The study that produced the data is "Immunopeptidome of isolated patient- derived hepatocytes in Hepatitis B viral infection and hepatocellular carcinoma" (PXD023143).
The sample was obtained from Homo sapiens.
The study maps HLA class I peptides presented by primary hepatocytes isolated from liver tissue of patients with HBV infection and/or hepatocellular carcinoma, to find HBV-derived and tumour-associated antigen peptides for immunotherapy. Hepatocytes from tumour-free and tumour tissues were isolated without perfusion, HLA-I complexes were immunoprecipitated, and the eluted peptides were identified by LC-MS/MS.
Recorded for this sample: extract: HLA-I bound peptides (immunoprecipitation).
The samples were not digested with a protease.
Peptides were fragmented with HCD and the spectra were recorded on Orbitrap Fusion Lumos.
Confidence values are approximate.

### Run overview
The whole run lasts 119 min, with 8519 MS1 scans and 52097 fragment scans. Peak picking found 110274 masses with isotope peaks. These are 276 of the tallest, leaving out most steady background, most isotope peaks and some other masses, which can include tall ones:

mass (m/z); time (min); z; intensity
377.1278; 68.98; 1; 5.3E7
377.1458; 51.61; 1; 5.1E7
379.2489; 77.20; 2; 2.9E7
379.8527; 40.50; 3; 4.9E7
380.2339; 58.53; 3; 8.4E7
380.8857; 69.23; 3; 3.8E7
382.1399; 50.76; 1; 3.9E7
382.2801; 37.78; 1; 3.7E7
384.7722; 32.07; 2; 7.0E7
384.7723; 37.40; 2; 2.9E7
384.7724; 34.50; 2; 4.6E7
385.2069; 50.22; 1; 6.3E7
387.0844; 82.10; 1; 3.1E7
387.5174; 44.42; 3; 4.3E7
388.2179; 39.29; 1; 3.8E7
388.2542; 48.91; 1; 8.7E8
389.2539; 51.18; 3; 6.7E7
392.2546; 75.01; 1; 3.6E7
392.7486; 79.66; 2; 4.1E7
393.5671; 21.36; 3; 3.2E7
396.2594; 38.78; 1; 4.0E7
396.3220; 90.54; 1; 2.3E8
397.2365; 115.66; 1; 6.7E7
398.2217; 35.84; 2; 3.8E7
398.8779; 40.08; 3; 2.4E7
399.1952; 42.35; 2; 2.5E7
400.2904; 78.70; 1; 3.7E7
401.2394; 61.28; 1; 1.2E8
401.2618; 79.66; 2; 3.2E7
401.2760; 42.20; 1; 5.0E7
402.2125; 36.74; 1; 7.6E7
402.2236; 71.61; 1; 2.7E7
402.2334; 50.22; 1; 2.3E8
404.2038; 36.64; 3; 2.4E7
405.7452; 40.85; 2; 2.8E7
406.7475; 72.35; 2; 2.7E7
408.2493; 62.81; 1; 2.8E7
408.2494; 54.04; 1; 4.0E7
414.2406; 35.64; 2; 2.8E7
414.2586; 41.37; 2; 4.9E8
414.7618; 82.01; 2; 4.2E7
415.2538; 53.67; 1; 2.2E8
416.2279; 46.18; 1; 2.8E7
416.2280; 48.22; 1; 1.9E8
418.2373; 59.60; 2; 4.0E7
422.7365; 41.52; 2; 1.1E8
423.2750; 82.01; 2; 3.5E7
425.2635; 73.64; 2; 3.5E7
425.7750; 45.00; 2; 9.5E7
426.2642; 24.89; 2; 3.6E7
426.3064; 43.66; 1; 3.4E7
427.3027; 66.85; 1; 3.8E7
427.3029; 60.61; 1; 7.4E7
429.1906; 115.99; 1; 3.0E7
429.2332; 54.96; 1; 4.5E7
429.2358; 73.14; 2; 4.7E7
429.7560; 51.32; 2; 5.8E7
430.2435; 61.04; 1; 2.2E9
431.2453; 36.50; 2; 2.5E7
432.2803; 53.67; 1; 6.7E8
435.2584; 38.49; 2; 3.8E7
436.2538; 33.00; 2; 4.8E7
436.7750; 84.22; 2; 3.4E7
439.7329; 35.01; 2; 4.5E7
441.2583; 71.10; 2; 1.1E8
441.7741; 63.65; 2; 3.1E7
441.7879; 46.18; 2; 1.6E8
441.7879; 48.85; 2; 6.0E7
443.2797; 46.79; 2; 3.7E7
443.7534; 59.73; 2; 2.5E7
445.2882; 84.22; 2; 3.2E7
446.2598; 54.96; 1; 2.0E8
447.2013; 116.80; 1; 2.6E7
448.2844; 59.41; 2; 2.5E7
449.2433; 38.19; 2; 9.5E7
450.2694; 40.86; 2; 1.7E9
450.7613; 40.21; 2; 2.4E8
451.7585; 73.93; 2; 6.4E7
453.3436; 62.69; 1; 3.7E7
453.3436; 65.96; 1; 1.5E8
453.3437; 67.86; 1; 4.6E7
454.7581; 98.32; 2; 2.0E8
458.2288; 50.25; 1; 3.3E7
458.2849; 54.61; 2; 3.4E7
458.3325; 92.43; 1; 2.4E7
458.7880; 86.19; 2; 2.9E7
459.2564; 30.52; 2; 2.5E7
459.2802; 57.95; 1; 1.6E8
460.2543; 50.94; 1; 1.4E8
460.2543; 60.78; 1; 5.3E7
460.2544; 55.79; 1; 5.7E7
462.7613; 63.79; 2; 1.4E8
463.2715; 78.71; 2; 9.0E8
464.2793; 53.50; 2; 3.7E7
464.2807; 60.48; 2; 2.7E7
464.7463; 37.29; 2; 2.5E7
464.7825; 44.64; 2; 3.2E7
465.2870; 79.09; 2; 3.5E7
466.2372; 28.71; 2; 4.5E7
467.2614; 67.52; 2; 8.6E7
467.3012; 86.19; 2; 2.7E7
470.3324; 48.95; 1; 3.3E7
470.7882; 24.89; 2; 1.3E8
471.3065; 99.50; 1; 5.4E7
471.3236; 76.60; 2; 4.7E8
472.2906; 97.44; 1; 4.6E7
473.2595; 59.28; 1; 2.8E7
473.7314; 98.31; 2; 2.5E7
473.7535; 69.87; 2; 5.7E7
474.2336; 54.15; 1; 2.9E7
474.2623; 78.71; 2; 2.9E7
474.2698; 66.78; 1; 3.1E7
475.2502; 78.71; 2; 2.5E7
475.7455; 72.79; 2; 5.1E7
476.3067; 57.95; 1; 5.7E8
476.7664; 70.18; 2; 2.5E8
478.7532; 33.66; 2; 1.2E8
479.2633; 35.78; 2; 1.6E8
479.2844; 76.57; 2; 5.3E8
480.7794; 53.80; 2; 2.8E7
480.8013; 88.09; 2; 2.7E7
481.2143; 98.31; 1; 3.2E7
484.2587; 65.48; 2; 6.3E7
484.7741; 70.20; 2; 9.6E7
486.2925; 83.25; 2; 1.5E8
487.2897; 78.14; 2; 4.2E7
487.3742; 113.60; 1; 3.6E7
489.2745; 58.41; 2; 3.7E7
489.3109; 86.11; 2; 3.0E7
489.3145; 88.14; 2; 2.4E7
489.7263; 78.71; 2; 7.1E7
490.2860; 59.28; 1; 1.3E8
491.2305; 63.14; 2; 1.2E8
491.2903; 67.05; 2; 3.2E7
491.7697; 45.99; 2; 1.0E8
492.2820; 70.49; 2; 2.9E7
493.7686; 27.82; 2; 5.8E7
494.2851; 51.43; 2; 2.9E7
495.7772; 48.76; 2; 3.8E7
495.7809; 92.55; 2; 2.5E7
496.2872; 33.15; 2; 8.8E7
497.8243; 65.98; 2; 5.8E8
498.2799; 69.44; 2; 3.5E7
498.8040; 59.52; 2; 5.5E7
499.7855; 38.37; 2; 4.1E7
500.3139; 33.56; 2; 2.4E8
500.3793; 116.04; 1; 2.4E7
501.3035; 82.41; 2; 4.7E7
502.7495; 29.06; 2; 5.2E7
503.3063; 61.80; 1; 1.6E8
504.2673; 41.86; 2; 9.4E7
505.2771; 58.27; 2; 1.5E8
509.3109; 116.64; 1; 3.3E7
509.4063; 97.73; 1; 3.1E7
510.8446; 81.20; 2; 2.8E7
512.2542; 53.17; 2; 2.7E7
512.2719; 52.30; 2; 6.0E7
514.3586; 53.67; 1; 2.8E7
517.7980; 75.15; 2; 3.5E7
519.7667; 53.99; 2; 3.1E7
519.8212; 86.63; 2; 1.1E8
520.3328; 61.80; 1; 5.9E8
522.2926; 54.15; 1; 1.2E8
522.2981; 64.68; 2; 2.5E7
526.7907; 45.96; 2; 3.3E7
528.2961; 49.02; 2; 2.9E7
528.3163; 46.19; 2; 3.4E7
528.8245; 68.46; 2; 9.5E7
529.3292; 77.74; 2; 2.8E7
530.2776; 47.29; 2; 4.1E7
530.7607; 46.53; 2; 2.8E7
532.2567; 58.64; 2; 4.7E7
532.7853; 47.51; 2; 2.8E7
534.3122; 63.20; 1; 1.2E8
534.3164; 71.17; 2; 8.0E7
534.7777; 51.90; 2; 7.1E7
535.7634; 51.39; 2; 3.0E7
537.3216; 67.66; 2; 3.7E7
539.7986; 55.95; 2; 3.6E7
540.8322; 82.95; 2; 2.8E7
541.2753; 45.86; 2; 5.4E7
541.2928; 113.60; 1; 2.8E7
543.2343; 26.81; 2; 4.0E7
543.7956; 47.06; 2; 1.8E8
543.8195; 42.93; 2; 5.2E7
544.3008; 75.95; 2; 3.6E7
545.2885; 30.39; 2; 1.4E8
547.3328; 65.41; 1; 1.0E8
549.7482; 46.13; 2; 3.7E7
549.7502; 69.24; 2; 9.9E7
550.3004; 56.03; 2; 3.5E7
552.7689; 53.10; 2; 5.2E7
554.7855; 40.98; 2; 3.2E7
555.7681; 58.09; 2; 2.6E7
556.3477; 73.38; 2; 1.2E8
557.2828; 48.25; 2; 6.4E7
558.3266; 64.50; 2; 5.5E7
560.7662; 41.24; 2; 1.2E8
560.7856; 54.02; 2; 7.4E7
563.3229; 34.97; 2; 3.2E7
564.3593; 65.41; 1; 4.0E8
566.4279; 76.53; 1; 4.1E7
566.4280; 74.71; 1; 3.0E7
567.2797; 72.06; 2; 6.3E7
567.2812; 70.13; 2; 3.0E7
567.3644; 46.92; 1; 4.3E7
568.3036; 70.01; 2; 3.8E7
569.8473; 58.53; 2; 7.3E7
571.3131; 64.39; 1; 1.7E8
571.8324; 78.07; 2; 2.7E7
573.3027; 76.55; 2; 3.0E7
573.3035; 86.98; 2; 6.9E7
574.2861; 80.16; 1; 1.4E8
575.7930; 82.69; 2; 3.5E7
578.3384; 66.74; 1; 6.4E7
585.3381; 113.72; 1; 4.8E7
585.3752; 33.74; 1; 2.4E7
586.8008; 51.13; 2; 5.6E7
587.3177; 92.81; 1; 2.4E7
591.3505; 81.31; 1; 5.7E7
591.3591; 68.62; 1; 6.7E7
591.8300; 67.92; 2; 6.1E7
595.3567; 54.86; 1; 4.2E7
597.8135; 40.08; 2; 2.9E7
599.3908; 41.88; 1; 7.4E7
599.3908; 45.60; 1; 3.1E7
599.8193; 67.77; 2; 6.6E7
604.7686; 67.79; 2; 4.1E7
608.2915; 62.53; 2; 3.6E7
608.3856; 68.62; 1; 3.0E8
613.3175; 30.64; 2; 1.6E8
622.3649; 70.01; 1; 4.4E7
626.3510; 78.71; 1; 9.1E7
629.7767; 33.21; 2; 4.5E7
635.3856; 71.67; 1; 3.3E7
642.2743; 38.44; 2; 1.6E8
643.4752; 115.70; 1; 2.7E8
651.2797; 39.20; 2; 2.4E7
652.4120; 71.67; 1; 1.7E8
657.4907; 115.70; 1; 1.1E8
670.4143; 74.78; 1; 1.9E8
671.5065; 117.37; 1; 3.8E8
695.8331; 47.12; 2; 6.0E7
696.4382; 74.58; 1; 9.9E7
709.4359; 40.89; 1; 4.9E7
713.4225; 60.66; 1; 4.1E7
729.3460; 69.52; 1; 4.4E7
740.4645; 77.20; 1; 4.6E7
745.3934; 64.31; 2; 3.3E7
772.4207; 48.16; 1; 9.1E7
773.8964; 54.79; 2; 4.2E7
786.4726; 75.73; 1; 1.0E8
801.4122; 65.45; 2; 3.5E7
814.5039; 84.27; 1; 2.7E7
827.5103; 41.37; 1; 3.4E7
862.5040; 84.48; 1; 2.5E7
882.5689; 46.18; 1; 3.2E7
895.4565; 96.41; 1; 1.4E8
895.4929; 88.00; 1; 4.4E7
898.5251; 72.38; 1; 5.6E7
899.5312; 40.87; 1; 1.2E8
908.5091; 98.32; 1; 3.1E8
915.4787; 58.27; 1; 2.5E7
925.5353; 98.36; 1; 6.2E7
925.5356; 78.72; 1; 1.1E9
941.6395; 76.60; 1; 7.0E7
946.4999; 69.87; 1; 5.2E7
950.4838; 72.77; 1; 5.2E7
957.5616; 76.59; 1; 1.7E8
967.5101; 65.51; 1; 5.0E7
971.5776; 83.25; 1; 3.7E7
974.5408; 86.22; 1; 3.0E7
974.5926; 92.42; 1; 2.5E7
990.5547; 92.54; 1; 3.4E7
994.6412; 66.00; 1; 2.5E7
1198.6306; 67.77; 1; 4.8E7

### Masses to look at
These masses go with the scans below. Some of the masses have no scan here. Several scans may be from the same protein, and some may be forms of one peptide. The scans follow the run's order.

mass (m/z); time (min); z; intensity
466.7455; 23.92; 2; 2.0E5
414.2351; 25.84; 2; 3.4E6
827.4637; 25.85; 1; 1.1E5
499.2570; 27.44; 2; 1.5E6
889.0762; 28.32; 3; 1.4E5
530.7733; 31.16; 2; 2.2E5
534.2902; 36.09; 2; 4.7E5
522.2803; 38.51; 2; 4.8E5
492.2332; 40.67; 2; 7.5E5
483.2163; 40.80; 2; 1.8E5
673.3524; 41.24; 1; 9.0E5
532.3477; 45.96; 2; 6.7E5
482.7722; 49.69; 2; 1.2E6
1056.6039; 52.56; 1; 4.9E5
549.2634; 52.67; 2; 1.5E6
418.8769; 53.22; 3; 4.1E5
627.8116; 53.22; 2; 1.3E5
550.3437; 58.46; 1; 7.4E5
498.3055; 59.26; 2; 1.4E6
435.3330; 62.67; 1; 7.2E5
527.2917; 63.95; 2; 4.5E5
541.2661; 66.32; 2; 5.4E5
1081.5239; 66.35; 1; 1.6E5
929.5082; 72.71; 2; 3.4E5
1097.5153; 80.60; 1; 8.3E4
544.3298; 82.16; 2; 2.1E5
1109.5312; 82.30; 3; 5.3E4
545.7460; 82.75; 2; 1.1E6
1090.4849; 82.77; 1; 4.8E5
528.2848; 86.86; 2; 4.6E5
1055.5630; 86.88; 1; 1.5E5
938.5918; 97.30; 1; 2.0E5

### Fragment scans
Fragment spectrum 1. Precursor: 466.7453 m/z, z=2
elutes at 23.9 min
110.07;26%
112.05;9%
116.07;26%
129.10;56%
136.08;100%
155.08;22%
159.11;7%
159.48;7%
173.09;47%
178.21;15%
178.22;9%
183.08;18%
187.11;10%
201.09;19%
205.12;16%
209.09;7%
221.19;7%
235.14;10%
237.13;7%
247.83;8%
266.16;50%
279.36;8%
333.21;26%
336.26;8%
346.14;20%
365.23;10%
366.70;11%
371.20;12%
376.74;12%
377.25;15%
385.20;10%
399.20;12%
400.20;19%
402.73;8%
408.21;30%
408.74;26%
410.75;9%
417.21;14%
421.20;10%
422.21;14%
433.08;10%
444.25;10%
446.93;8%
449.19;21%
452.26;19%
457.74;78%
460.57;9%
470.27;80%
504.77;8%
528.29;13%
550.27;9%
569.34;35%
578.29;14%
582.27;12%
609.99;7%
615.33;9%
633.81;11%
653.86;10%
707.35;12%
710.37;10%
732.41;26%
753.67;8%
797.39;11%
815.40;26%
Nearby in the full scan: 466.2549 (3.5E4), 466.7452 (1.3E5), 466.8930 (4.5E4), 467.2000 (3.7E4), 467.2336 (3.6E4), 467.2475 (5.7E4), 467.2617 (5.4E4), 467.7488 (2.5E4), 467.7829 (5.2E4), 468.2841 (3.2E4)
Identified fragments: 205.12 [y(2)]; 333.21 [y(3)]; 470.27 [y(4)]; 569.34 [y(5)]; 732.41 [y(6)]; 366.70 [y(6)²⁺]; 201.09 [b(2)]; 815.40 [b(7)]; 408.21 [b(7)²⁺]; 187.11 [y(2)-H2O]; 452.26 [y(4)-H2O]; 183.08 [b(2)-H2O]; 346.14 [b(3)-H2O]; 582.27 [b(5)-H2O]; 710.37 [b(6)-H2O]; 797.39 [b(7)-H2O]; 399.20 [b(7)-H2O²⁺]; 173.09 [a(2)]; 457.74 [prec-H2O²⁺]; 237.13 [internal VH]; 266.16 [internal HK]; 365.23 [internal VHK]; 400.20 [internal YVH]; 528.29 [internal YVHK]; 110.07 [immonium H]; 136.08 [immonium Y]
Rank 1: EAYVHKSV - confident, 99%
Source protein: Protein mago nashi homolog 2 (MAGOHB, Q96A72) (or a close relative)

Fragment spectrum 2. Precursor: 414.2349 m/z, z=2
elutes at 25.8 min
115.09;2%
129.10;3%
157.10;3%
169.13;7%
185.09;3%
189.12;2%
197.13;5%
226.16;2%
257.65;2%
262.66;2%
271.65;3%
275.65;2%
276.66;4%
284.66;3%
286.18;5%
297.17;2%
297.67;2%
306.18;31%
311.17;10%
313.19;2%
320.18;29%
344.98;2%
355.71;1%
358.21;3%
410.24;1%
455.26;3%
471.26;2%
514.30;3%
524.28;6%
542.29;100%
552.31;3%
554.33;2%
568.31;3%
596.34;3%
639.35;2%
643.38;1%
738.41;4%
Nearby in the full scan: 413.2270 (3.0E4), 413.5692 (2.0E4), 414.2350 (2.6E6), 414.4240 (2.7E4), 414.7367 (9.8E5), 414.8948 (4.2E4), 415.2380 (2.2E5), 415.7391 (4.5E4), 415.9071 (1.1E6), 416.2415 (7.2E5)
Identified fragments: 189.12 [y(2)]; 286.18 [y(3)]; 643.38 [y(7)]; 185.09 [b(2)]; 313.19 [b(3)]; 471.26 [b(5)]; 542.29 [b(6)]; 271.65 [b(6)²⁺]; 639.35 [b(7)]; 320.18 [b(7)²⁺]; 738.41 [b(8)]; 524.28 [b(6)-H2O]; 311.17 [b(7)-H2O²⁺]; 157.10 [a(2)]; 514.30 [a(6)]; 169.13 [internal PV-CO]; 197.13 [internal PV]; 226.16 [internal PK]; 358.21 [internal KTGA]; 455.26 [internal PKTGA]; 552.31 [internal PKTGAP]
Rank 1: SPKTGAPVA - confident, 99%
Source protein: Sialic acid-binding Ig-like lectin 11 (SIGLEC11, Q96RL6) (or a close relative)

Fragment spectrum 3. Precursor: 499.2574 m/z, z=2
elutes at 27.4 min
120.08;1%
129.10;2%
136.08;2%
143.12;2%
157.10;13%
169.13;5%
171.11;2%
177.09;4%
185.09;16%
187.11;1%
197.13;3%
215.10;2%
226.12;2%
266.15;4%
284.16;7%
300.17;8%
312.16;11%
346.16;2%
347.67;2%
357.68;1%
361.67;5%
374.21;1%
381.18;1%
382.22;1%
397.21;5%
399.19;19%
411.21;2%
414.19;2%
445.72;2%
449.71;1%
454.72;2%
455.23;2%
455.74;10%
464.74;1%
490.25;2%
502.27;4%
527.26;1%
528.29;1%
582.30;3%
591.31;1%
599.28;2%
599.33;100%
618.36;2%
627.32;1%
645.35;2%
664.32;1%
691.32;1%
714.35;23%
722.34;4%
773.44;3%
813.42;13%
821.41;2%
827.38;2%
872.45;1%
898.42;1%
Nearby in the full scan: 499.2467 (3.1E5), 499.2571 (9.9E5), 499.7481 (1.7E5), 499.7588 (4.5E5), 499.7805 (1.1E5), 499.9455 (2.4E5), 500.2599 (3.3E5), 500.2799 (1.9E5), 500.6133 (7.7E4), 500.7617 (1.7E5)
Identified fragments: 374.21 [y(3)]; 502.27 [y(5)]; 599.33 [y(6)]; 300.17 [y(6)²⁺]; 714.35 [y(7)]; 357.68 [y(7)²⁺]; 813.42 [y(8)]; 455.74 [y(9)²⁺]; 185.09 [b(2)]; 284.16 [b(3)]; 399.19 [b(4)]; 582.30 [y(6)-NH3]; 266.15 [b(3)-H2O]; 381.18 [b(4)-H2O]; 157.10 [a(2)]; 490.25 [prec-H2O²⁺]; 169.13 [internal PV-CO]; 187.11 [internal VD-CO]; 197.13 [internal PV]; 215.10 [internal VD]; 226.12 [internal PGA]; 312.16 [internal PVD]; 382.22 [internal PGAR]
Rank 1: SPVDPGARQA - confident, 99%
Source protein: Rap guanine nucleotide exchange factor 6 (RAPGEF6, Q8TEU7)

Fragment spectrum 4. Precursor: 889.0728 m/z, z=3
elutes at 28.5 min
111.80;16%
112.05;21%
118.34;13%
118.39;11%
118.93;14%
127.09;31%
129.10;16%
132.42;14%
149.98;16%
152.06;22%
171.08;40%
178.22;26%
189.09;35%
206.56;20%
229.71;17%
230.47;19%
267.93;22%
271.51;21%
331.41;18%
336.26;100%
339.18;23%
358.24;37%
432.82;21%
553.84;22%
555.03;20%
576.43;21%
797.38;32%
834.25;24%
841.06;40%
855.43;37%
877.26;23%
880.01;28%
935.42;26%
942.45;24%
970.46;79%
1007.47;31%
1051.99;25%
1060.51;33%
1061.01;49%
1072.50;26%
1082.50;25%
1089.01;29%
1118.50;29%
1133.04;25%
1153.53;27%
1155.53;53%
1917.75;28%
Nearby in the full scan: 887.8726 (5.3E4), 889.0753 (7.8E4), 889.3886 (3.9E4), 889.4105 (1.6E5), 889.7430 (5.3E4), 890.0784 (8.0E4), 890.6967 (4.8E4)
Identified fragments: none made
Rank 1: none found

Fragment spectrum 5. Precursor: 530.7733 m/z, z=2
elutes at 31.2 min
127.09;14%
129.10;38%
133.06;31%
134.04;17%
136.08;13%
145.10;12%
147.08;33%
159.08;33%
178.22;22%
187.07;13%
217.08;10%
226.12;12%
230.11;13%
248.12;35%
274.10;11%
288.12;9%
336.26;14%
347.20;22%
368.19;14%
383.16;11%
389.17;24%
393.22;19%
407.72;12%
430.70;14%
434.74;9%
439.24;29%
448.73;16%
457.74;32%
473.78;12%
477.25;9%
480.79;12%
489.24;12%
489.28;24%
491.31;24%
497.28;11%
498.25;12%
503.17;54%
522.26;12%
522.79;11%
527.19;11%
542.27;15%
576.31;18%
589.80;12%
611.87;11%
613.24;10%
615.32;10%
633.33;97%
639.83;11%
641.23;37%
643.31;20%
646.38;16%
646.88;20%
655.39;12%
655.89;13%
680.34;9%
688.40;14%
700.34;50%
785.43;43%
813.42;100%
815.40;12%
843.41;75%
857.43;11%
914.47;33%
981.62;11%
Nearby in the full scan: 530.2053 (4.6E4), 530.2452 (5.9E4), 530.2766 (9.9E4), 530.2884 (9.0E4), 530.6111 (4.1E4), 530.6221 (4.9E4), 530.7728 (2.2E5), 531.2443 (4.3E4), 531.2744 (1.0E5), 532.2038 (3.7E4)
Identified fragments: none made
Rank 1: none found

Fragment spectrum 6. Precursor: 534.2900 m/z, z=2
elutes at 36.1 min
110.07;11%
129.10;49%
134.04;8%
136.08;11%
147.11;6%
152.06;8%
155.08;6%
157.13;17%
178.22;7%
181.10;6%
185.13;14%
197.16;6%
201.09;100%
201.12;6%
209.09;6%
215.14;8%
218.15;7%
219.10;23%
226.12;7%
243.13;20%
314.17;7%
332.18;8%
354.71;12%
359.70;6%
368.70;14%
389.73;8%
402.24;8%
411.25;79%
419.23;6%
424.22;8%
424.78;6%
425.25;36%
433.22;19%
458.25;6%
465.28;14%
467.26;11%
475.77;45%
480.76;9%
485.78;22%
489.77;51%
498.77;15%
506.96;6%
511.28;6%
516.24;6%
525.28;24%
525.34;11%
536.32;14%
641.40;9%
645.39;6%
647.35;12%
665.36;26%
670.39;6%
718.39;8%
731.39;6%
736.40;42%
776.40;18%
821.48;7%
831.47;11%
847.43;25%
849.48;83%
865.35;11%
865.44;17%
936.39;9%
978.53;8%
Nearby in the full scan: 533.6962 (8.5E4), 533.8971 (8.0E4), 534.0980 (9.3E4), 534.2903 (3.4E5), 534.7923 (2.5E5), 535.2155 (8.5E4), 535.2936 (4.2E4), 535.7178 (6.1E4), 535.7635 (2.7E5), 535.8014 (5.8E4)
Identified fragments: 219.10 [y(2)]; 332.18 [y(3)]; 731.39 [y(7)]; 209.09 [b(2)]; 465.28 [b(4)]; 536.32 [b(5)]; 665.36 [b(6)]; 736.40 [b(7)]; 368.70 [b(7)²⁺]; 849.48 [b(8)]; 425.25 [b(8)²⁺]; 978.53 [b(9)]; 489.77 [b(9)²⁺]; 201.09 [y(2)-H2O]; 314.17 [y(3)-H2O]; 647.35 [b(6)-H2O]; 718.39 [b(7)-H2O]; 359.70 [b(7)-H2O²⁺]; 831.47 [b(8)-H2O]; 480.76 [b(9)-H2O²⁺]; 181.10 [a(2)]; 821.48 [a(8)]; 525.28 [prec-H2O²⁺]; 157.13 [internal AL-CO]; 185.13 [internal AL]; 215.14 [internal LE-CO]; 243.13 [internal LE]
Rank 1: (pyro)-QPKKAEALEA - confident, 99%
Source protein: Anaphase-promoting complex subunit 5 (ANAPC5, Q9UJX4)

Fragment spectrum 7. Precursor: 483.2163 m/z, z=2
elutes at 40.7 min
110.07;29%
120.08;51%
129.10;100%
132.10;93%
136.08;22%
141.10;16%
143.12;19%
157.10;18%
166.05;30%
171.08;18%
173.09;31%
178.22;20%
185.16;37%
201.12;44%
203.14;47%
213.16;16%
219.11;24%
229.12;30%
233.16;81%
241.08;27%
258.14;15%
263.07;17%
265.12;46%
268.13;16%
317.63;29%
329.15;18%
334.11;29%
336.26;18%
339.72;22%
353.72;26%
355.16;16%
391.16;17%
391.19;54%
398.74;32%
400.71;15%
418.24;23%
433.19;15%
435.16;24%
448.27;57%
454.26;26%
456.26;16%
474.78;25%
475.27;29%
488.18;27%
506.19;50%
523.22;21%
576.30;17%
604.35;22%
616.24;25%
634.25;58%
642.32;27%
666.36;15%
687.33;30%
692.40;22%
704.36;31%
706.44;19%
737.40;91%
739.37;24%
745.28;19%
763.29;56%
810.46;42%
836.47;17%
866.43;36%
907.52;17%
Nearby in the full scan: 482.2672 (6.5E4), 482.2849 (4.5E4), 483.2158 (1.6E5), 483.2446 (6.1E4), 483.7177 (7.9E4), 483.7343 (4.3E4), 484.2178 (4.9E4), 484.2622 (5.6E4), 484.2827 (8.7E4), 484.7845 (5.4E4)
Identified fragments: 132.10 [y(1)]; 203.14 [y(2)]; 173.09 [b(2)]; 435.16 [b(4)]; 506.19 [b(5)]; 634.25 [b(6)]; 763.29 [b(7)]; 488.18 [b(5)-H2O]; 616.24 [b(6)-H2O]; 745.28 [b(7)-H2O]; 329.15 [internal AQE]; 334.11 [internal AM(ox)D]
Rank 1: TAM(ox)DAQEAL - confident, 99%
Source protein: Arginine/serine-rich coiled-coil protein 2 (RSRC2, Q7L4I2)

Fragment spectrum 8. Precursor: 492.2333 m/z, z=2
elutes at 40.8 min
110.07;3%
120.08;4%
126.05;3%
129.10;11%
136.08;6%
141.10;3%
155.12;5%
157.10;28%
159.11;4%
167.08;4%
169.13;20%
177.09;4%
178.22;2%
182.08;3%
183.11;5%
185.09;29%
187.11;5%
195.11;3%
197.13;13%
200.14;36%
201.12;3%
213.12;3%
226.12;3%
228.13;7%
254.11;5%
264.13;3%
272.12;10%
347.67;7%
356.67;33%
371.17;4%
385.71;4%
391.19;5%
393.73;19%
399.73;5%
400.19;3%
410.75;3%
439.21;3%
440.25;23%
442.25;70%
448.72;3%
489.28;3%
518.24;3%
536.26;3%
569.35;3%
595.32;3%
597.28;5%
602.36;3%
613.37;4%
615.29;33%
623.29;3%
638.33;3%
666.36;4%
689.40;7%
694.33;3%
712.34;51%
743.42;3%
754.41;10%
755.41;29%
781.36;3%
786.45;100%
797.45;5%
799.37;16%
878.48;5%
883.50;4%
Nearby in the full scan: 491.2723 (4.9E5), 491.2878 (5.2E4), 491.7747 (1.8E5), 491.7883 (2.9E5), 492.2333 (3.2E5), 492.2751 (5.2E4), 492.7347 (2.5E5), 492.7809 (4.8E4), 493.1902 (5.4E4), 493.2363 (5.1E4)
Identified fragments: 177.09 [y(2)]; 371.17 [y(4)]; 518.24 [y(5)]; 615.29 [y(6)]; 712.34 [y(7)]; 356.67 [y(7)²⁺]; 799.37 [y(8)]; 400.19 [y(8)²⁺]; 448.72 [y(9)²⁺]; 185.09 [b(2)]; 272.12 [b(3)]; 597.28 [y(6)-H2O]; 694.33 [y(7)-H2O]; 347.67 [y(7)-H2O²⁺]; 781.36 [y(8)-H2O]; 391.19 [y(8)-H2O²⁺]; 167.08 [b(2)-H2O]; 254.11 [b(3)-H2O]; 157.10 [a(2)]; 439.21 [internal PFGH]; 536.26 [internal PPFGH]; 623.29 [internal PPFGHS]; 110.07 [immonium H]; 120.08 [immonium F]
Rank 1: SPSPPFGHSA - confident, 99%
Source protein: Protein Tob1 (TOB1, P50616)

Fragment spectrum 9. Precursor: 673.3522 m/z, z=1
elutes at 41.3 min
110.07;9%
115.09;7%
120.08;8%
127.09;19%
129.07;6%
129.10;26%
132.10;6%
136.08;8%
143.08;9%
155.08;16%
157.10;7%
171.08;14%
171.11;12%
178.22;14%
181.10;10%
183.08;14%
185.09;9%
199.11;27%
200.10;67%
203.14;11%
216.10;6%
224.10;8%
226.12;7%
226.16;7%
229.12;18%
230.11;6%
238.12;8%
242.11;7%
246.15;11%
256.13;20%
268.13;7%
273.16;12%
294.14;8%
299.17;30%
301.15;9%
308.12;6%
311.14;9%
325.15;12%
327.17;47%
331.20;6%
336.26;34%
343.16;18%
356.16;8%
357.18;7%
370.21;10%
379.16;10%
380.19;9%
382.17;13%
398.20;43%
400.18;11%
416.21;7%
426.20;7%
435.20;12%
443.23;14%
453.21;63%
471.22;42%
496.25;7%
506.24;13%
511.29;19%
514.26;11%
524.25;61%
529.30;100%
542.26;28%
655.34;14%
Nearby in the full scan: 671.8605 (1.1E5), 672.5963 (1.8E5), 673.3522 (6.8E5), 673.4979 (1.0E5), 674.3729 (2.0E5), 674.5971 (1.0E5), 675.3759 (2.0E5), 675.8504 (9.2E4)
Identified fragments: 132.10 [y(1)]; 203.14 [y(2)]; 331.20 [y(4)]; 529.30 [y(6)]; 242.11 [b(3)]; 343.16 [b(4)]; 400.18 [b(5)]; 471.22 [b(6)]; 542.26 [b(7)]; 511.29 [y(6)-H2O]; 325.15 [b(4)-H2O]; 382.17 [b(5)-H2O]; 453.21 [b(6)-H2O]; 524.25 [b(7)-H2O]; 443.23 [a(6)]; 514.26 [a(7)]; 655.34 [prec-H2O]; 200.10 [internal GAA]; 230.11 [internal TGA]; 238.12 [internal PTG-H2O]; 256.13 [internal PTG]; 301.15 [internal TGAA]; 327.17 [internal PTGA]; 398.20 [internal PTGAA]
Rank 1: GSPTGAAL - fairly confident, 90%
Source protein: Uridine diphosphate glucose pyrophosphatase NUDT22 (NUDT22, Q9BRQ3)

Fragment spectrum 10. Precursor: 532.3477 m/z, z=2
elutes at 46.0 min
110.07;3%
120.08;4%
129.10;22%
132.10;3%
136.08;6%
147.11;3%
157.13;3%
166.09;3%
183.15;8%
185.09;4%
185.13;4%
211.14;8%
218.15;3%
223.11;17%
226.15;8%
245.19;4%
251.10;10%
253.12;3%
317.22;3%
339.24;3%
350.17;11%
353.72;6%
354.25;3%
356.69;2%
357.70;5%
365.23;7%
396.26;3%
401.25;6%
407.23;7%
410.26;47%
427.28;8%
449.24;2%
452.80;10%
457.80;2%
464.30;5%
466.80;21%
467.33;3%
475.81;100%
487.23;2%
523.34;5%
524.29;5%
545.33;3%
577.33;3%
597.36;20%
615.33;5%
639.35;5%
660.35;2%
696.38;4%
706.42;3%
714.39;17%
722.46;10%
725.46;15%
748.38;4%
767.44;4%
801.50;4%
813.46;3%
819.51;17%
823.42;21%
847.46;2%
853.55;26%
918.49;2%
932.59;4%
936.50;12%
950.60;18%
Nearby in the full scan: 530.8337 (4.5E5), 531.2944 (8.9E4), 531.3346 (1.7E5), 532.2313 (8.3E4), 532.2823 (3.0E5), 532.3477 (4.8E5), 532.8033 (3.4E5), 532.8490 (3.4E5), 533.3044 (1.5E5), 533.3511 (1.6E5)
Identified fragments: 132.10 [y(1)]; 245.19 [y(2)]; 597.36 [y(6)]; 725.46 [y(7)]; 853.55 [y(8)]; 427.28 [y(8)²⁺]; 950.60 [y(9)]; 475.81 [y(9)²⁺]; 211.14 [b(2)]; 339.24 [b(3)]; 467.33 [b(4)]; 819.51 [b(8)]; 410.26 [b(8)²⁺]; 932.59 [b(9)]; 466.80 [b(9)²⁺]; 801.50 [b(8)-H2O]; 401.25 [b(8)-H2O²⁺]; 457.80 [b(9)-H2O²⁺]; 183.15 [a(2)]; 523.34 [prec-H2O²⁺]; 226.15 [internal PK]; 354.25 [internal PKK]
Rank 1: LPKKPGPTIL - confident, 99%
Source protein: FERM domain-containing protein 4B (FRMD4B, Q9Y2L6)
Another precursor seems to contribute: SYVHKVPSF [z=2] - 166.09 [y(1)]; 251.10 [b(2)]; 253.12 [y(2)]; 350.17 [b(3)]; 449.24 [y(4)]; 487.23 [b(4)]; 577.33 [y(5)]; 615.33 [b(5)]; 714.39 [b(6)]; 813.46 [y(7)]

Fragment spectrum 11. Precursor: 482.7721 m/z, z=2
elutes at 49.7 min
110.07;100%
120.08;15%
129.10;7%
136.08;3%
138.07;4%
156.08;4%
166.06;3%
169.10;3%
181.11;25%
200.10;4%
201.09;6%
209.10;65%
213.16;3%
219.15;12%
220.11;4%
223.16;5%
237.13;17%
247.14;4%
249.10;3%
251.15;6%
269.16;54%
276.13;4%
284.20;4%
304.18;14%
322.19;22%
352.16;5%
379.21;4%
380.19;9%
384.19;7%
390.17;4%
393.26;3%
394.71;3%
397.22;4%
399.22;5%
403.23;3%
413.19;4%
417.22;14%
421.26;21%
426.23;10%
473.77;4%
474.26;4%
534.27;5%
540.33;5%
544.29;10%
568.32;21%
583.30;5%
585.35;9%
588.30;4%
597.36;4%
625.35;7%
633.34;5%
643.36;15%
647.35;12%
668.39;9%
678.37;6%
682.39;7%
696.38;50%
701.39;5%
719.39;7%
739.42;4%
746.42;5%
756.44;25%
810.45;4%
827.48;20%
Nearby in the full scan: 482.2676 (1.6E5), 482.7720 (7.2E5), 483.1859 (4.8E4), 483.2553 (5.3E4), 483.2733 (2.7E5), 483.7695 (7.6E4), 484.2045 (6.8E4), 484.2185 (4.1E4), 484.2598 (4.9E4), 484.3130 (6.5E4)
Identified fragments: 269.16 [y(2)]; 397.22 [y(3)]; 544.29 [y(4)]; 643.36 [y(5)]; 756.44 [y(6)]; 827.48 [y(7)]; 209.10 [b(2)]; 322.19 [b(3)]; 421.26 [b(4)]; 568.32 [b(5)]; 696.38 [b(6)]; 417.22 [b(7)²⁺]; 251.15 [y(2)-H2O]; 379.21 [y(3)-H2O]; 380.19 [y(3)-NH3]; 739.42 [y(6)-NH3]; 810.45 [y(7)-NH3]; 304.18 [b(3)-H2O]; 678.37 [b(6)-H2O]; 181.11 [a(2)]; 393.26 [a(4)]; 540.33 [a(5)]; 668.39 [a(6)]; 473.77 [prec-H2O²⁺]; 474.26 [prec-NH3²⁺]; 213.16 [internal IV]; 219.15 [internal VF-CO]; 247.14 [internal VF]; 276.13 [internal FQ]; 284.20 [internal AIV]; 413.19 [internal FQH]; 110.07 [immonium H]; 120.08 [immonium F]
Rank 1: HAIVFQHI - confident, 99%
Source protein: Serine/threonine-protein phosphatase CPPED1 (CPPED1, Q9BRF8)

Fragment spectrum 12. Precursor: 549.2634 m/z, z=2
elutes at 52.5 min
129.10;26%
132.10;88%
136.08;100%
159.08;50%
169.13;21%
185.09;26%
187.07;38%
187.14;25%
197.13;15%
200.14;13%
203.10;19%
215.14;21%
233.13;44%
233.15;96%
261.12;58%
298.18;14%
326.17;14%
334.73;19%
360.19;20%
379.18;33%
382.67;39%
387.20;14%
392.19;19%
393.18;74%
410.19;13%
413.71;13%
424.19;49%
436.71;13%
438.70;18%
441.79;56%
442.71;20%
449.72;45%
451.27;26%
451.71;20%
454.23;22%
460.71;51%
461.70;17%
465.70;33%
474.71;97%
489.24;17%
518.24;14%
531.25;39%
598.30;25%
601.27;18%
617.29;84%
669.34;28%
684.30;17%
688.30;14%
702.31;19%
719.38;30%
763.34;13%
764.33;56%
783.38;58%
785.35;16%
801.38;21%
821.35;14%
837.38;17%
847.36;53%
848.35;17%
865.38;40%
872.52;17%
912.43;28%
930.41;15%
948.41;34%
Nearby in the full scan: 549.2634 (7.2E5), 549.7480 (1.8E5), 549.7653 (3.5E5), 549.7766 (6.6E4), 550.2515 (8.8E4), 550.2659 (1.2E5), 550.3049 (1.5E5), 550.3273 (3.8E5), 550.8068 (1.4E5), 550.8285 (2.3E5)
Identified fragments: 132.10 [y(1)]; 233.15 [y(2)]; 261.12 [b(2)]; 360.19 [b(3)]; 489.24 [b(4)]; 617.29 [b(5)]; 764.33 [b(6)]; 865.38 [b(7)]; 215.14 [y(2)-H2O]; 801.38 [b(7)-CH4SO]; 847.36 [b(7)-H2O]; 848.35 [b(7)-NH3]; 948.41 [b(8)-H2O]; 233.13 [a(2)]; 837.38 [a(7)]; 326.17 [internal PVE]; 454.23 [internal PVEQ]; 601.27 [internal PVEQM(ox)]; 702.31 [internal PVEQM(ox)T]; 136.08 [immonium Y]
Rank 1: YPVEQM(ox)TTI - fairly confident, 95%
Source protein: E3 ubiquitin-protein ligase RNF144A (RNF144A, P50876)
Another precursor seems to contribute: DAENAM(ox)RYI [z=2] - 187.07 [b(2)]; 451.27 [y(3)]; 598.30 [y(4)]; 669.34 [y(5)]; 783.38 [y(6)]; 912.43 [y(7)]

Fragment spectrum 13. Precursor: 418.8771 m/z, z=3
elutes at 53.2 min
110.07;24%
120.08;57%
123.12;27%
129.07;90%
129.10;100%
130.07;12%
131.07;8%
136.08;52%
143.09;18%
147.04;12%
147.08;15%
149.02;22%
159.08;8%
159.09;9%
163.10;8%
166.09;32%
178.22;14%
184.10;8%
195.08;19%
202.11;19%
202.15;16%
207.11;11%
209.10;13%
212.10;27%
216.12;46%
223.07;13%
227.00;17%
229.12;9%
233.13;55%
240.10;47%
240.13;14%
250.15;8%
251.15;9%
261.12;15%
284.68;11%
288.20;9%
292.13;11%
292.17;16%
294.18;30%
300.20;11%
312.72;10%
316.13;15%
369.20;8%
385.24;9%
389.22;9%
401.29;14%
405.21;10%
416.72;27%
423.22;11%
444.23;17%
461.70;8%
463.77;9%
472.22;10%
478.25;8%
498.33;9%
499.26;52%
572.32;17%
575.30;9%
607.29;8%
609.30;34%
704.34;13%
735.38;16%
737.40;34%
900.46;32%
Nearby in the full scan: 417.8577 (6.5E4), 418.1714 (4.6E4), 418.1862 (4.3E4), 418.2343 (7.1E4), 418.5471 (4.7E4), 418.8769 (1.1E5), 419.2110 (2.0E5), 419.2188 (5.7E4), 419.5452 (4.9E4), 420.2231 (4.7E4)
Identified fragments: 166.09 [y(1)]; 294.18 [y(2)]; 423.22 [y(3)]; 609.30 [y(4)]; 737.40 [y(5)]; 369.20 [y(5)²⁺]; 900.46 [y(6)]; 499.26 [y(7)²⁺]; 405.21 [y(3)-H2O]; 240.10 [b(2)-H2O]; 472.22 [b(7)-H2O²⁺]; 389.22 [internal PYK]; 444.23 [internal KWE]; 478.25 [internal YKW]; 572.32 [internal KWEK]; 575.30 [internal PYKW]; 607.29 [internal YKWE]; 704.34 [internal PYKWE]; 120.08 [immonium F]; 136.08 [immonium Y]; 159.09 [immonium W]
Rank 1: EQPYKWEKF - confident, 99%
Source protein: Zinc finger protein 254 (ZNF254, O75437)

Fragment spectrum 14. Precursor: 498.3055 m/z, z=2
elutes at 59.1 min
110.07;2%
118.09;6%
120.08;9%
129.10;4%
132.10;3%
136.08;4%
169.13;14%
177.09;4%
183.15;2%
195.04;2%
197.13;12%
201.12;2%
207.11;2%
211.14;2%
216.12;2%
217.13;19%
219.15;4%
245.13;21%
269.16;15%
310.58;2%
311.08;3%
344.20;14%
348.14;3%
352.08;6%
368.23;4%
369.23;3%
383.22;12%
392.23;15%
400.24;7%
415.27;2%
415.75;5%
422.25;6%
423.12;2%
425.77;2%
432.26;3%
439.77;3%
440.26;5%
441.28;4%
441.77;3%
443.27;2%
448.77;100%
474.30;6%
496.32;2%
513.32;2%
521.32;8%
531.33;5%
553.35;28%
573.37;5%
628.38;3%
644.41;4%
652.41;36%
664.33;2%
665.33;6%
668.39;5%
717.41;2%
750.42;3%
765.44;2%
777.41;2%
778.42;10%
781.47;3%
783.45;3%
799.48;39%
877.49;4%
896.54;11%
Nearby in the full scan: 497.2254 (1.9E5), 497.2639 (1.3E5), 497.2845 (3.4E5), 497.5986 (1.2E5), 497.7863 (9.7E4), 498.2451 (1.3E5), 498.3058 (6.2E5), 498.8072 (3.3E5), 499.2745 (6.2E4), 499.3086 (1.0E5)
Identified fragments: 132.10 [y(1)]; 269.16 [y(2)]; 368.23 [y(3)]; 496.32 [y(4)]; 553.35 [y(5)]; 652.41 [y(6)]; 799.48 [y(7)]; 400.24 [y(7)²⁺]; 896.54 [y(8)]; 448.77 [y(8)²⁺]; 197.13 [b(2)]; 344.20 [b(3)]; 443.27 [b(4)]; 628.38 [b(6)]; 169.13 [a(2)]; 415.27 [a(4)]; 217.13 [internal PF-CO]; 245.13 [internal PF]; 422.25 [internal GKVH]; 432.26 [internal FVGK]; 110.07 [immonium H]; 120.08 [immonium F]
Rank 1: VPFVGKVHI - confident, 98%
Source protein: GTP cyclohydrolase 1 (GCH1, P30793)

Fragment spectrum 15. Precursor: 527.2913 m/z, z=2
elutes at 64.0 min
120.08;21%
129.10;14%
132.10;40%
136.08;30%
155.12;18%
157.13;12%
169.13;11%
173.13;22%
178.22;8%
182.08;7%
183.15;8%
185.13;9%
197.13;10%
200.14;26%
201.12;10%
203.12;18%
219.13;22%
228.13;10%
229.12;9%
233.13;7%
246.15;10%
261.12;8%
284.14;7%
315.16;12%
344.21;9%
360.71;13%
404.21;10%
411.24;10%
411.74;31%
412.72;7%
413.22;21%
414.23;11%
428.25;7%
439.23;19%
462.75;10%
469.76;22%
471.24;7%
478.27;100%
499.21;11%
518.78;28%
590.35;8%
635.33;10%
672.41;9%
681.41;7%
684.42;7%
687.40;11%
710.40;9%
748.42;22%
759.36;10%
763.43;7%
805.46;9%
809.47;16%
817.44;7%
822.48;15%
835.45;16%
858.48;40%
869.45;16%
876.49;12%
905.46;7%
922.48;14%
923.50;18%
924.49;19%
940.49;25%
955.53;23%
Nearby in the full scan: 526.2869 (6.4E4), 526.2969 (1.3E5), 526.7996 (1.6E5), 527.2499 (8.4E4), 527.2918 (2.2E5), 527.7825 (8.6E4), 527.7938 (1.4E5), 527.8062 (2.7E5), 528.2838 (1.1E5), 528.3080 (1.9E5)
Identified fragments: 132.10 [y(1)]; 219.13 [y(2)]; 869.45 [y(7)]; 940.49 [y(8)]; 185.13 [b(2)]; 635.33 [b(5)]; 748.42 [b(6)]; 835.45 [b(7)]; 922.48 [b(8)]; 201.12 [y(2)-H2O]; 805.46 [y(7)-CH4SO]; 876.49 [y(8)-CH4SO]; 471.24 [b(4)-NH3]; 684.42 [b(6)-CH4SO]; 817.44 [b(7)-H2O]; 905.46 [b(8)-NH3]; 157.13 [a(2)]; 518.78 [prec-NH3²⁺]; 120.08 [immonium F]
Rank 1: IAM(ox)RFLSSI - confident, 99%
Source protein: S1 RNA-binding domain-containing protein 1 (SRBD1, Q8N5C6)
Another precursor seems to contribute: VPWKGIQNI [z=2] - 197.13 [b(2)]; 246.15 [y(2)]; 672.41 [y(6)]; 681.41 [b(6)]; 809.47 [b(7)]; 858.48 [y(7)]; 955.53 [y(8)]

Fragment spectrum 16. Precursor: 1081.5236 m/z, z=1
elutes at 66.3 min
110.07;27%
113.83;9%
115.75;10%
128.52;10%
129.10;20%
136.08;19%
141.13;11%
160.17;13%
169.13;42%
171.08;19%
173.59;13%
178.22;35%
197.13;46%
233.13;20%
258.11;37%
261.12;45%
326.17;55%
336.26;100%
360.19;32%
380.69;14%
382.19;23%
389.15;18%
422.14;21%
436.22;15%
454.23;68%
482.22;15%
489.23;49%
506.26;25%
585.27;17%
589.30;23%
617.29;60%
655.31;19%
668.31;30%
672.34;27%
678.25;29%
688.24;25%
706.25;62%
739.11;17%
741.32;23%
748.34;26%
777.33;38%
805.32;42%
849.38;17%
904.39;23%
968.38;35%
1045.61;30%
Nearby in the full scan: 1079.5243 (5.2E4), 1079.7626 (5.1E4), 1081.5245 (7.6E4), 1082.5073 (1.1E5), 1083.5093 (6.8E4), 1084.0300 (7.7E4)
Against scan 12, the neutral mass is about 16.00 Da lighter. The peaks in common include scan 12's b(2), b(3), b(4) and b(5). Moved by the same mass: that scan's b(6) to 748.34, b(7) to 849.38.
Identified fragments: 261.12 [b(2)]; 360.19 [b(3)]; 489.23 [b(4)]; 617.29 [b(5)]; 748.34 [b(6)]; 849.38 [b(7)]; 233.13 [a(2)]; 589.30 [a(5)]; 136.08 [immonium Y]
Rank 1: YPVEQMTTI - confident, 99%
Source protein: E3 ubiquitin-protein ligase RNF144A (RNF144A, P50876)

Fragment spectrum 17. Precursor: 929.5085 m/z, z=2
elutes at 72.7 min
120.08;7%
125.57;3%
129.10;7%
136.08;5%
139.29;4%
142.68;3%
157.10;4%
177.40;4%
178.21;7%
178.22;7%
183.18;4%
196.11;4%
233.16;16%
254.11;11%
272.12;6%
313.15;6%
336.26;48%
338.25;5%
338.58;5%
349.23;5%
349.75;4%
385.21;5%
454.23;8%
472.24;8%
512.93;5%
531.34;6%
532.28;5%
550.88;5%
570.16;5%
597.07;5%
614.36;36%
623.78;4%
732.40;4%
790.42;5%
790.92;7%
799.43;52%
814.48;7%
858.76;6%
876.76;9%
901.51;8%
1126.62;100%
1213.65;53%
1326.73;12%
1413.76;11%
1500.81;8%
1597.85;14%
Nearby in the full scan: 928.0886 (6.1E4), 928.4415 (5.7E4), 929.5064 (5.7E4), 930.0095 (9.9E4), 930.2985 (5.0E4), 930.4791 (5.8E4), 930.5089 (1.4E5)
Identified fragments: 614.36 [y(6)]; 814.48 [y(8)]; 901.51 [y(9)]; 1126.62 [y(11)]; 1213.65 [y(12)]; 1326.73 [y(13)]; 1413.76 [y(14)]; 1500.81 [y(15)]; 1597.85 [y(16)]; 799.43 [y(16)²⁺]; 532.28 [b(5)]; 732.40 [b(7)]; 790.42 [y(16)-H2O²⁺]; 790.92 [y(16)-NH3²⁺]; 233.16 [a(2)]; 254.11 [internal PSS-H2O]; 272.12 [internal PSS]; 313.15 [internal SPQ]; 385.21 [internal LPSS]; 472.24 [internal PSSLS]; 120.08 [immonium F]
Rank 1: FLPSSLSPQSSLPASRAL - confident, 99%
Source protein: PDZ and LIM domain protein 2 (PDLIM2, Q96JY6)

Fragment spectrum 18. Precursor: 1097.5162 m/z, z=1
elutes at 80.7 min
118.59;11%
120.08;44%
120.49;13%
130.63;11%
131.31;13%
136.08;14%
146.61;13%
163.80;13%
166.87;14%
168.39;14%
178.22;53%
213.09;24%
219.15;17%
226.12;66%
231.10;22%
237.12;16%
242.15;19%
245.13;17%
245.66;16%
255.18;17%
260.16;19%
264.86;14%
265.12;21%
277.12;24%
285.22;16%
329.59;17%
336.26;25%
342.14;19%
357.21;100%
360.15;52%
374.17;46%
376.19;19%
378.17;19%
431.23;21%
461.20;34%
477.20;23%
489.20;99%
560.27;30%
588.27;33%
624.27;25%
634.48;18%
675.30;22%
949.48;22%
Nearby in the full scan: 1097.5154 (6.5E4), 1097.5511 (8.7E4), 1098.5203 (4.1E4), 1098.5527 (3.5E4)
Identified fragments: 260.16 [y(2)]; 213.09 [b(2)]; 360.15 [b(3)]; 489.20 [b(4)]; 588.27 [b(5)]; 675.30 [b(6)]; 242.15 [y(2)-H2O]; 461.20 [a(4)]; 560.27 [a(5)]; 374.17 [internal PFE]; 376.19 [internal FEV]; 120.08 [immonium F]; 136.08 [immonium Y]
Rank 1: DPFEVSYQI - confident, 99%
Source protein: Protein Tob1 (TOB1, P50616) (or a close relative)

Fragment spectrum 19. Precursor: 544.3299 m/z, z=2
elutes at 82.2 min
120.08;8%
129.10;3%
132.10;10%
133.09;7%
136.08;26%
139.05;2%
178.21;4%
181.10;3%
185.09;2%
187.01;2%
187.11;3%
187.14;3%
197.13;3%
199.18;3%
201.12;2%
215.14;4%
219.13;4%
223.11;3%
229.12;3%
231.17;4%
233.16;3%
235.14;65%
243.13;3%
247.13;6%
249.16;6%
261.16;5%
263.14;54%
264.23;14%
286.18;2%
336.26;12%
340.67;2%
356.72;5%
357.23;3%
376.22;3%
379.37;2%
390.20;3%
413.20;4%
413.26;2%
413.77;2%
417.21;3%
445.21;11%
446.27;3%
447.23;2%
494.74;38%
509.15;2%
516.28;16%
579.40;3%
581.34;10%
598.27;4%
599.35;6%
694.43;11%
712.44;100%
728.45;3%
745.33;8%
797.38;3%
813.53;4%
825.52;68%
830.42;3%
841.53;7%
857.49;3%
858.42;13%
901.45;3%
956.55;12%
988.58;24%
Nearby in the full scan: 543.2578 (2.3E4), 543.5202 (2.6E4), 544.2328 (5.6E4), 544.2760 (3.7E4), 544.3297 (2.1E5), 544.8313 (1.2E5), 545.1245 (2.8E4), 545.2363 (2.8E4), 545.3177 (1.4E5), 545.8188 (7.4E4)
Identified fragments: 132.10 [y(1)]; 247.13 [y(2)]; 712.44 [y(6)]; 356.72 [y(6)²⁺]; 825.52 [y(7)]; 413.26 [y(7)²⁺]; 988.58 [y(8)]; 263.14 [b(2)]; 376.22 [b(3)]; 728.45 [b(6)]; 841.53 [b(7)]; 956.55 [b(8)]; 229.12 [y(2)-H2O]; 694.43 [y(6)-H2O]; 235.14 [a(2)]; 813.53 [a(7)]; 581.34 [internal PRVLD]; 136.08 [immonium Y]
Rank 1: VYLPRVLDI - confident, 99%
Source protein: Serine/threonine-protein kinase mTOR (MTOR, P42345)

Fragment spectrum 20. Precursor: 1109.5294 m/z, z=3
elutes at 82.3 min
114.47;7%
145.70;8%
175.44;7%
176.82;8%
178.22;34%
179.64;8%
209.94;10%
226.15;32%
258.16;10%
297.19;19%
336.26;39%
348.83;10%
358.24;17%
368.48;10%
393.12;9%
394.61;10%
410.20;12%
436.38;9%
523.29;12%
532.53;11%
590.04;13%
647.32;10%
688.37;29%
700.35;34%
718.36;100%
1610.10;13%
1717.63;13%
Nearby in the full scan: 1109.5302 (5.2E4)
Identified fragments: none made
Rank 1: no reliable match

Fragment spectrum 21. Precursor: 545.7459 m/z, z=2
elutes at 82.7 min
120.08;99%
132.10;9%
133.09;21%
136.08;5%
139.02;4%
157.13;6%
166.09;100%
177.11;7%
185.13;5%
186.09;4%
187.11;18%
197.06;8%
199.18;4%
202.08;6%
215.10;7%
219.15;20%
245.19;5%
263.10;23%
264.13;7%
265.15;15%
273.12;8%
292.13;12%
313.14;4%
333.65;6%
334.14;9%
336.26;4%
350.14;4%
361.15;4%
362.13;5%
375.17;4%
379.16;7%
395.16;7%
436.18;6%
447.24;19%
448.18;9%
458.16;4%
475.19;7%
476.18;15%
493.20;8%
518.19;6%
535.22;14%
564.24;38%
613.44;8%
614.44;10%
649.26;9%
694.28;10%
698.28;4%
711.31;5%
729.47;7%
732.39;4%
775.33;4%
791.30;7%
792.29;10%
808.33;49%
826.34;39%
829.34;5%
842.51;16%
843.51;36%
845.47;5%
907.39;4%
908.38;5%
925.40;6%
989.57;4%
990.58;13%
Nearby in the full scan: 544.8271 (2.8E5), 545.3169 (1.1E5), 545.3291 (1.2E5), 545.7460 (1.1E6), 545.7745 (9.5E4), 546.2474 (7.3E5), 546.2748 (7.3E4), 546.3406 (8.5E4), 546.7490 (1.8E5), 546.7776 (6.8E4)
Identified fragments: 166.09 [y(1)]; 265.15 [y(2)]; 292.13 [b(2)]; 379.16 [b(3)]; 493.20 [b(4)]; 564.24 [b(5)]; 711.31 [b(6)]; 826.34 [b(7)]; 925.40 [b(8)]; 361.15 [b(3)-H2O]; 362.13 [b(3)-NH3]; 475.19 [b(4)-H2O]; 476.18 [b(4)-NH3]; 694.28 [b(6)-NH3]; 808.33 [b(7)-H2O]; 907.39 [b(8)-H2O]; 908.38 [b(8)-NH3]; 264.13 [a(2)]; 186.09 [internal NA]; 187.11 [internal DV-CO]; 202.08 [internal SN]; 215.10 [internal DV]; 263.10 [internal FD]; 273.12 [internal SNA]; 334.14 [internal AFD]; 436.18 [internal YSNA]; 448.18 [internal NAFD]; 120.08 [immonium F]; 136.08 [immonium Y]
Rank 1: QYSNAFDVF - confident, 99%
Source protein: Protein Tob1 (TOB1, P50616)

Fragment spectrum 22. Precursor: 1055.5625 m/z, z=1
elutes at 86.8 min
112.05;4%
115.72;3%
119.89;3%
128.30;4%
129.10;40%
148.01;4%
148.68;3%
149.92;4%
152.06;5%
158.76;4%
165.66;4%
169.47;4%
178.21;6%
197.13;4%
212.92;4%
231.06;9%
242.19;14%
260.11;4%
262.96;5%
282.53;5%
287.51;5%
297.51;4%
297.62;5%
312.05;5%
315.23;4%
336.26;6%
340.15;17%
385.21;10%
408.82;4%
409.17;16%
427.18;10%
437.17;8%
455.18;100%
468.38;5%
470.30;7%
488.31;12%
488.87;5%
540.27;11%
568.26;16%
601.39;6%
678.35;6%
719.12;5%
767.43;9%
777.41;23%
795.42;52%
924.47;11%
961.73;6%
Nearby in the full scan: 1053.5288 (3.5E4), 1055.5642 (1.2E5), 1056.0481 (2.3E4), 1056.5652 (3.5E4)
Identified fragments: 488.31 [y(4)]; 601.39 [y(5)]; 340.15 [b(3)]; 455.18 [b(4)]; 568.26 [b(5)]; 795.42 [b(7)]; 924.47 [b(8)]; 470.30 [y(4)-H2O]; 437.17 [b(4)-H2O]; 678.35 [b(6)-H2O]; 777.41 [b(7)-H2O]; 197.13 [a(2)]; 427.18 [a(4)]; 540.27 [a(5)]; 767.43 [a(7)]; 231.06 [internal DD]; 242.19 [internal LK]
Rank 1: (pyro)-QLDDLKVEL - confident, 99%
Source protein: Large ribosomal subunit protein uL29 (RPL35, P42766)

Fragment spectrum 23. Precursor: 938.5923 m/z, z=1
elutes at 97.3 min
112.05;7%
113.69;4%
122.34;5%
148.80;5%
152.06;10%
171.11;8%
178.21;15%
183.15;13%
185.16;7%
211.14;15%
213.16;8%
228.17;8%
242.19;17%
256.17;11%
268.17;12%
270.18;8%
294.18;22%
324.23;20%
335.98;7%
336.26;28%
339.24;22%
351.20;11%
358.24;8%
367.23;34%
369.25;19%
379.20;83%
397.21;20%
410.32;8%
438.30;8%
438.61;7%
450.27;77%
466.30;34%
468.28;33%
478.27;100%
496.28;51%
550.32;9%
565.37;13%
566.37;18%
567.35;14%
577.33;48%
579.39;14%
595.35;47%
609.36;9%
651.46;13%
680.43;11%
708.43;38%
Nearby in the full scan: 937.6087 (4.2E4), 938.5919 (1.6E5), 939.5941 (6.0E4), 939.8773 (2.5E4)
Identified fragments: 211.14 [b(2)]; 268.17 [b(3)]; 397.21 [b(4)]; 496.28 [b(5)]; 595.35 [b(6)]; 708.43 [b(7)]; 213.16 [y(2)-H2O]; 379.20 [b(4)-H2O]; 478.27 [b(5)-H2O]; 577.33 [b(6)-H2O]; 183.15 [a(2)]; 468.28 [a(5)]; 567.35 [a(6)]; 680.43 [a(7)]
Rank 1: IPGEVVLVL - fairly confident, 95%
Source protein: Putative solute carrier family 26 member 10P (SLC26A10P, Q8NG04)

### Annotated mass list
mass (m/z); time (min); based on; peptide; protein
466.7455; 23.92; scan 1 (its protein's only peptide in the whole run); EAYVHKSV; MAGOHB (or a close relative) (rests on one peptide)
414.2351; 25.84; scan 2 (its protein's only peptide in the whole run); SPKTGAPVA; SIGLEC11 (or a close relative) (rests on one peptide)
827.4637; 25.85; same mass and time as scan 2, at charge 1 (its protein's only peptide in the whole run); SPKTGAPVA; SIGLEC11 (or a close relative) (rests on one peptide)
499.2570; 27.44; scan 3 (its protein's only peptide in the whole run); SPVDPGARQA; RAPGEF6 (rests on one peptide)
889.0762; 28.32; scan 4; unlabelled; -
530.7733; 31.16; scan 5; unlabelled; -
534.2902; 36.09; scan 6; (pyro)-QPKKAEALEA; ANAPC5
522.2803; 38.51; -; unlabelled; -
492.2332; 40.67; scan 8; SPSPPFGHSA; TOB1
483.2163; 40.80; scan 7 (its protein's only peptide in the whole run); TAM(ox)DAQEAL; RSRC2 (rests on one peptide)
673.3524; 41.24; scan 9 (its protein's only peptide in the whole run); GSPTGAAL; NUDT22 (rests on one peptide)
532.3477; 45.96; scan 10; LPKKPGPTIL; FRMD4B
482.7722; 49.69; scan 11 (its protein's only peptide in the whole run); HAIVFQHI; CPPED1 (rests on one peptide)
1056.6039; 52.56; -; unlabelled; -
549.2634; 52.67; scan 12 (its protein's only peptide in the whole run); YPVEQM(ox)TTI; RNF144A (rests on one peptide)
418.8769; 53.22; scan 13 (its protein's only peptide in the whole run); EQPYKWEKF; ZNF254 (rests on one peptide)
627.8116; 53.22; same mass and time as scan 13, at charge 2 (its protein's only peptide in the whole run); EQPYKWEKF; ZNF254 (rests on one peptide)
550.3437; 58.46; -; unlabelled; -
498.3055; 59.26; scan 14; VPFVGKVHI; GCH1
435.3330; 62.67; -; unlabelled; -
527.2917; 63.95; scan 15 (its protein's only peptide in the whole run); IAM(ox)RFLSSI; SRBD1 (rests on one peptide)
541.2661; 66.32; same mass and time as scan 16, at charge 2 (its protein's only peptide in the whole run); YPVEQMTTI; RNF144A (rests on one peptide)
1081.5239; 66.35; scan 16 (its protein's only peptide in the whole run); YPVEQMTTI; RNF144A (rests on one peptide)
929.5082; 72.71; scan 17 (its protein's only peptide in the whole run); FLPSSLSPQSSLPASRAL; PDLIM2 (rests on one peptide)
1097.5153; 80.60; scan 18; DPFEVSYQI; TOB1 (or a close relative)
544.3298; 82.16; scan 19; VYLPRVLDI; MTOR
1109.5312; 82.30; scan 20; unlabelled; -
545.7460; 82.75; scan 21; QYSNAFDVF; TOB1
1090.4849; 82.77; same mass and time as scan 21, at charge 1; QYSNAFDVF; TOB1
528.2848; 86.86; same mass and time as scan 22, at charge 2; (pyro)-QLDDLKVEL; RPL35
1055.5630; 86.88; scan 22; (pyro)-QLDDLKVEL; RPL35
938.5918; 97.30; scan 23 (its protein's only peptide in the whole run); IPGEVVLVL; SLC26A10P (rests on one peptide)

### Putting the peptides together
- Scans 8, 18 and 21: 3 peptides of Protein Tob1 (TOB1, P50616). These scans cover residues 95-103, 152-161 and 302-310 of its 345 residues. 1 of the peptides could also come from a close relative.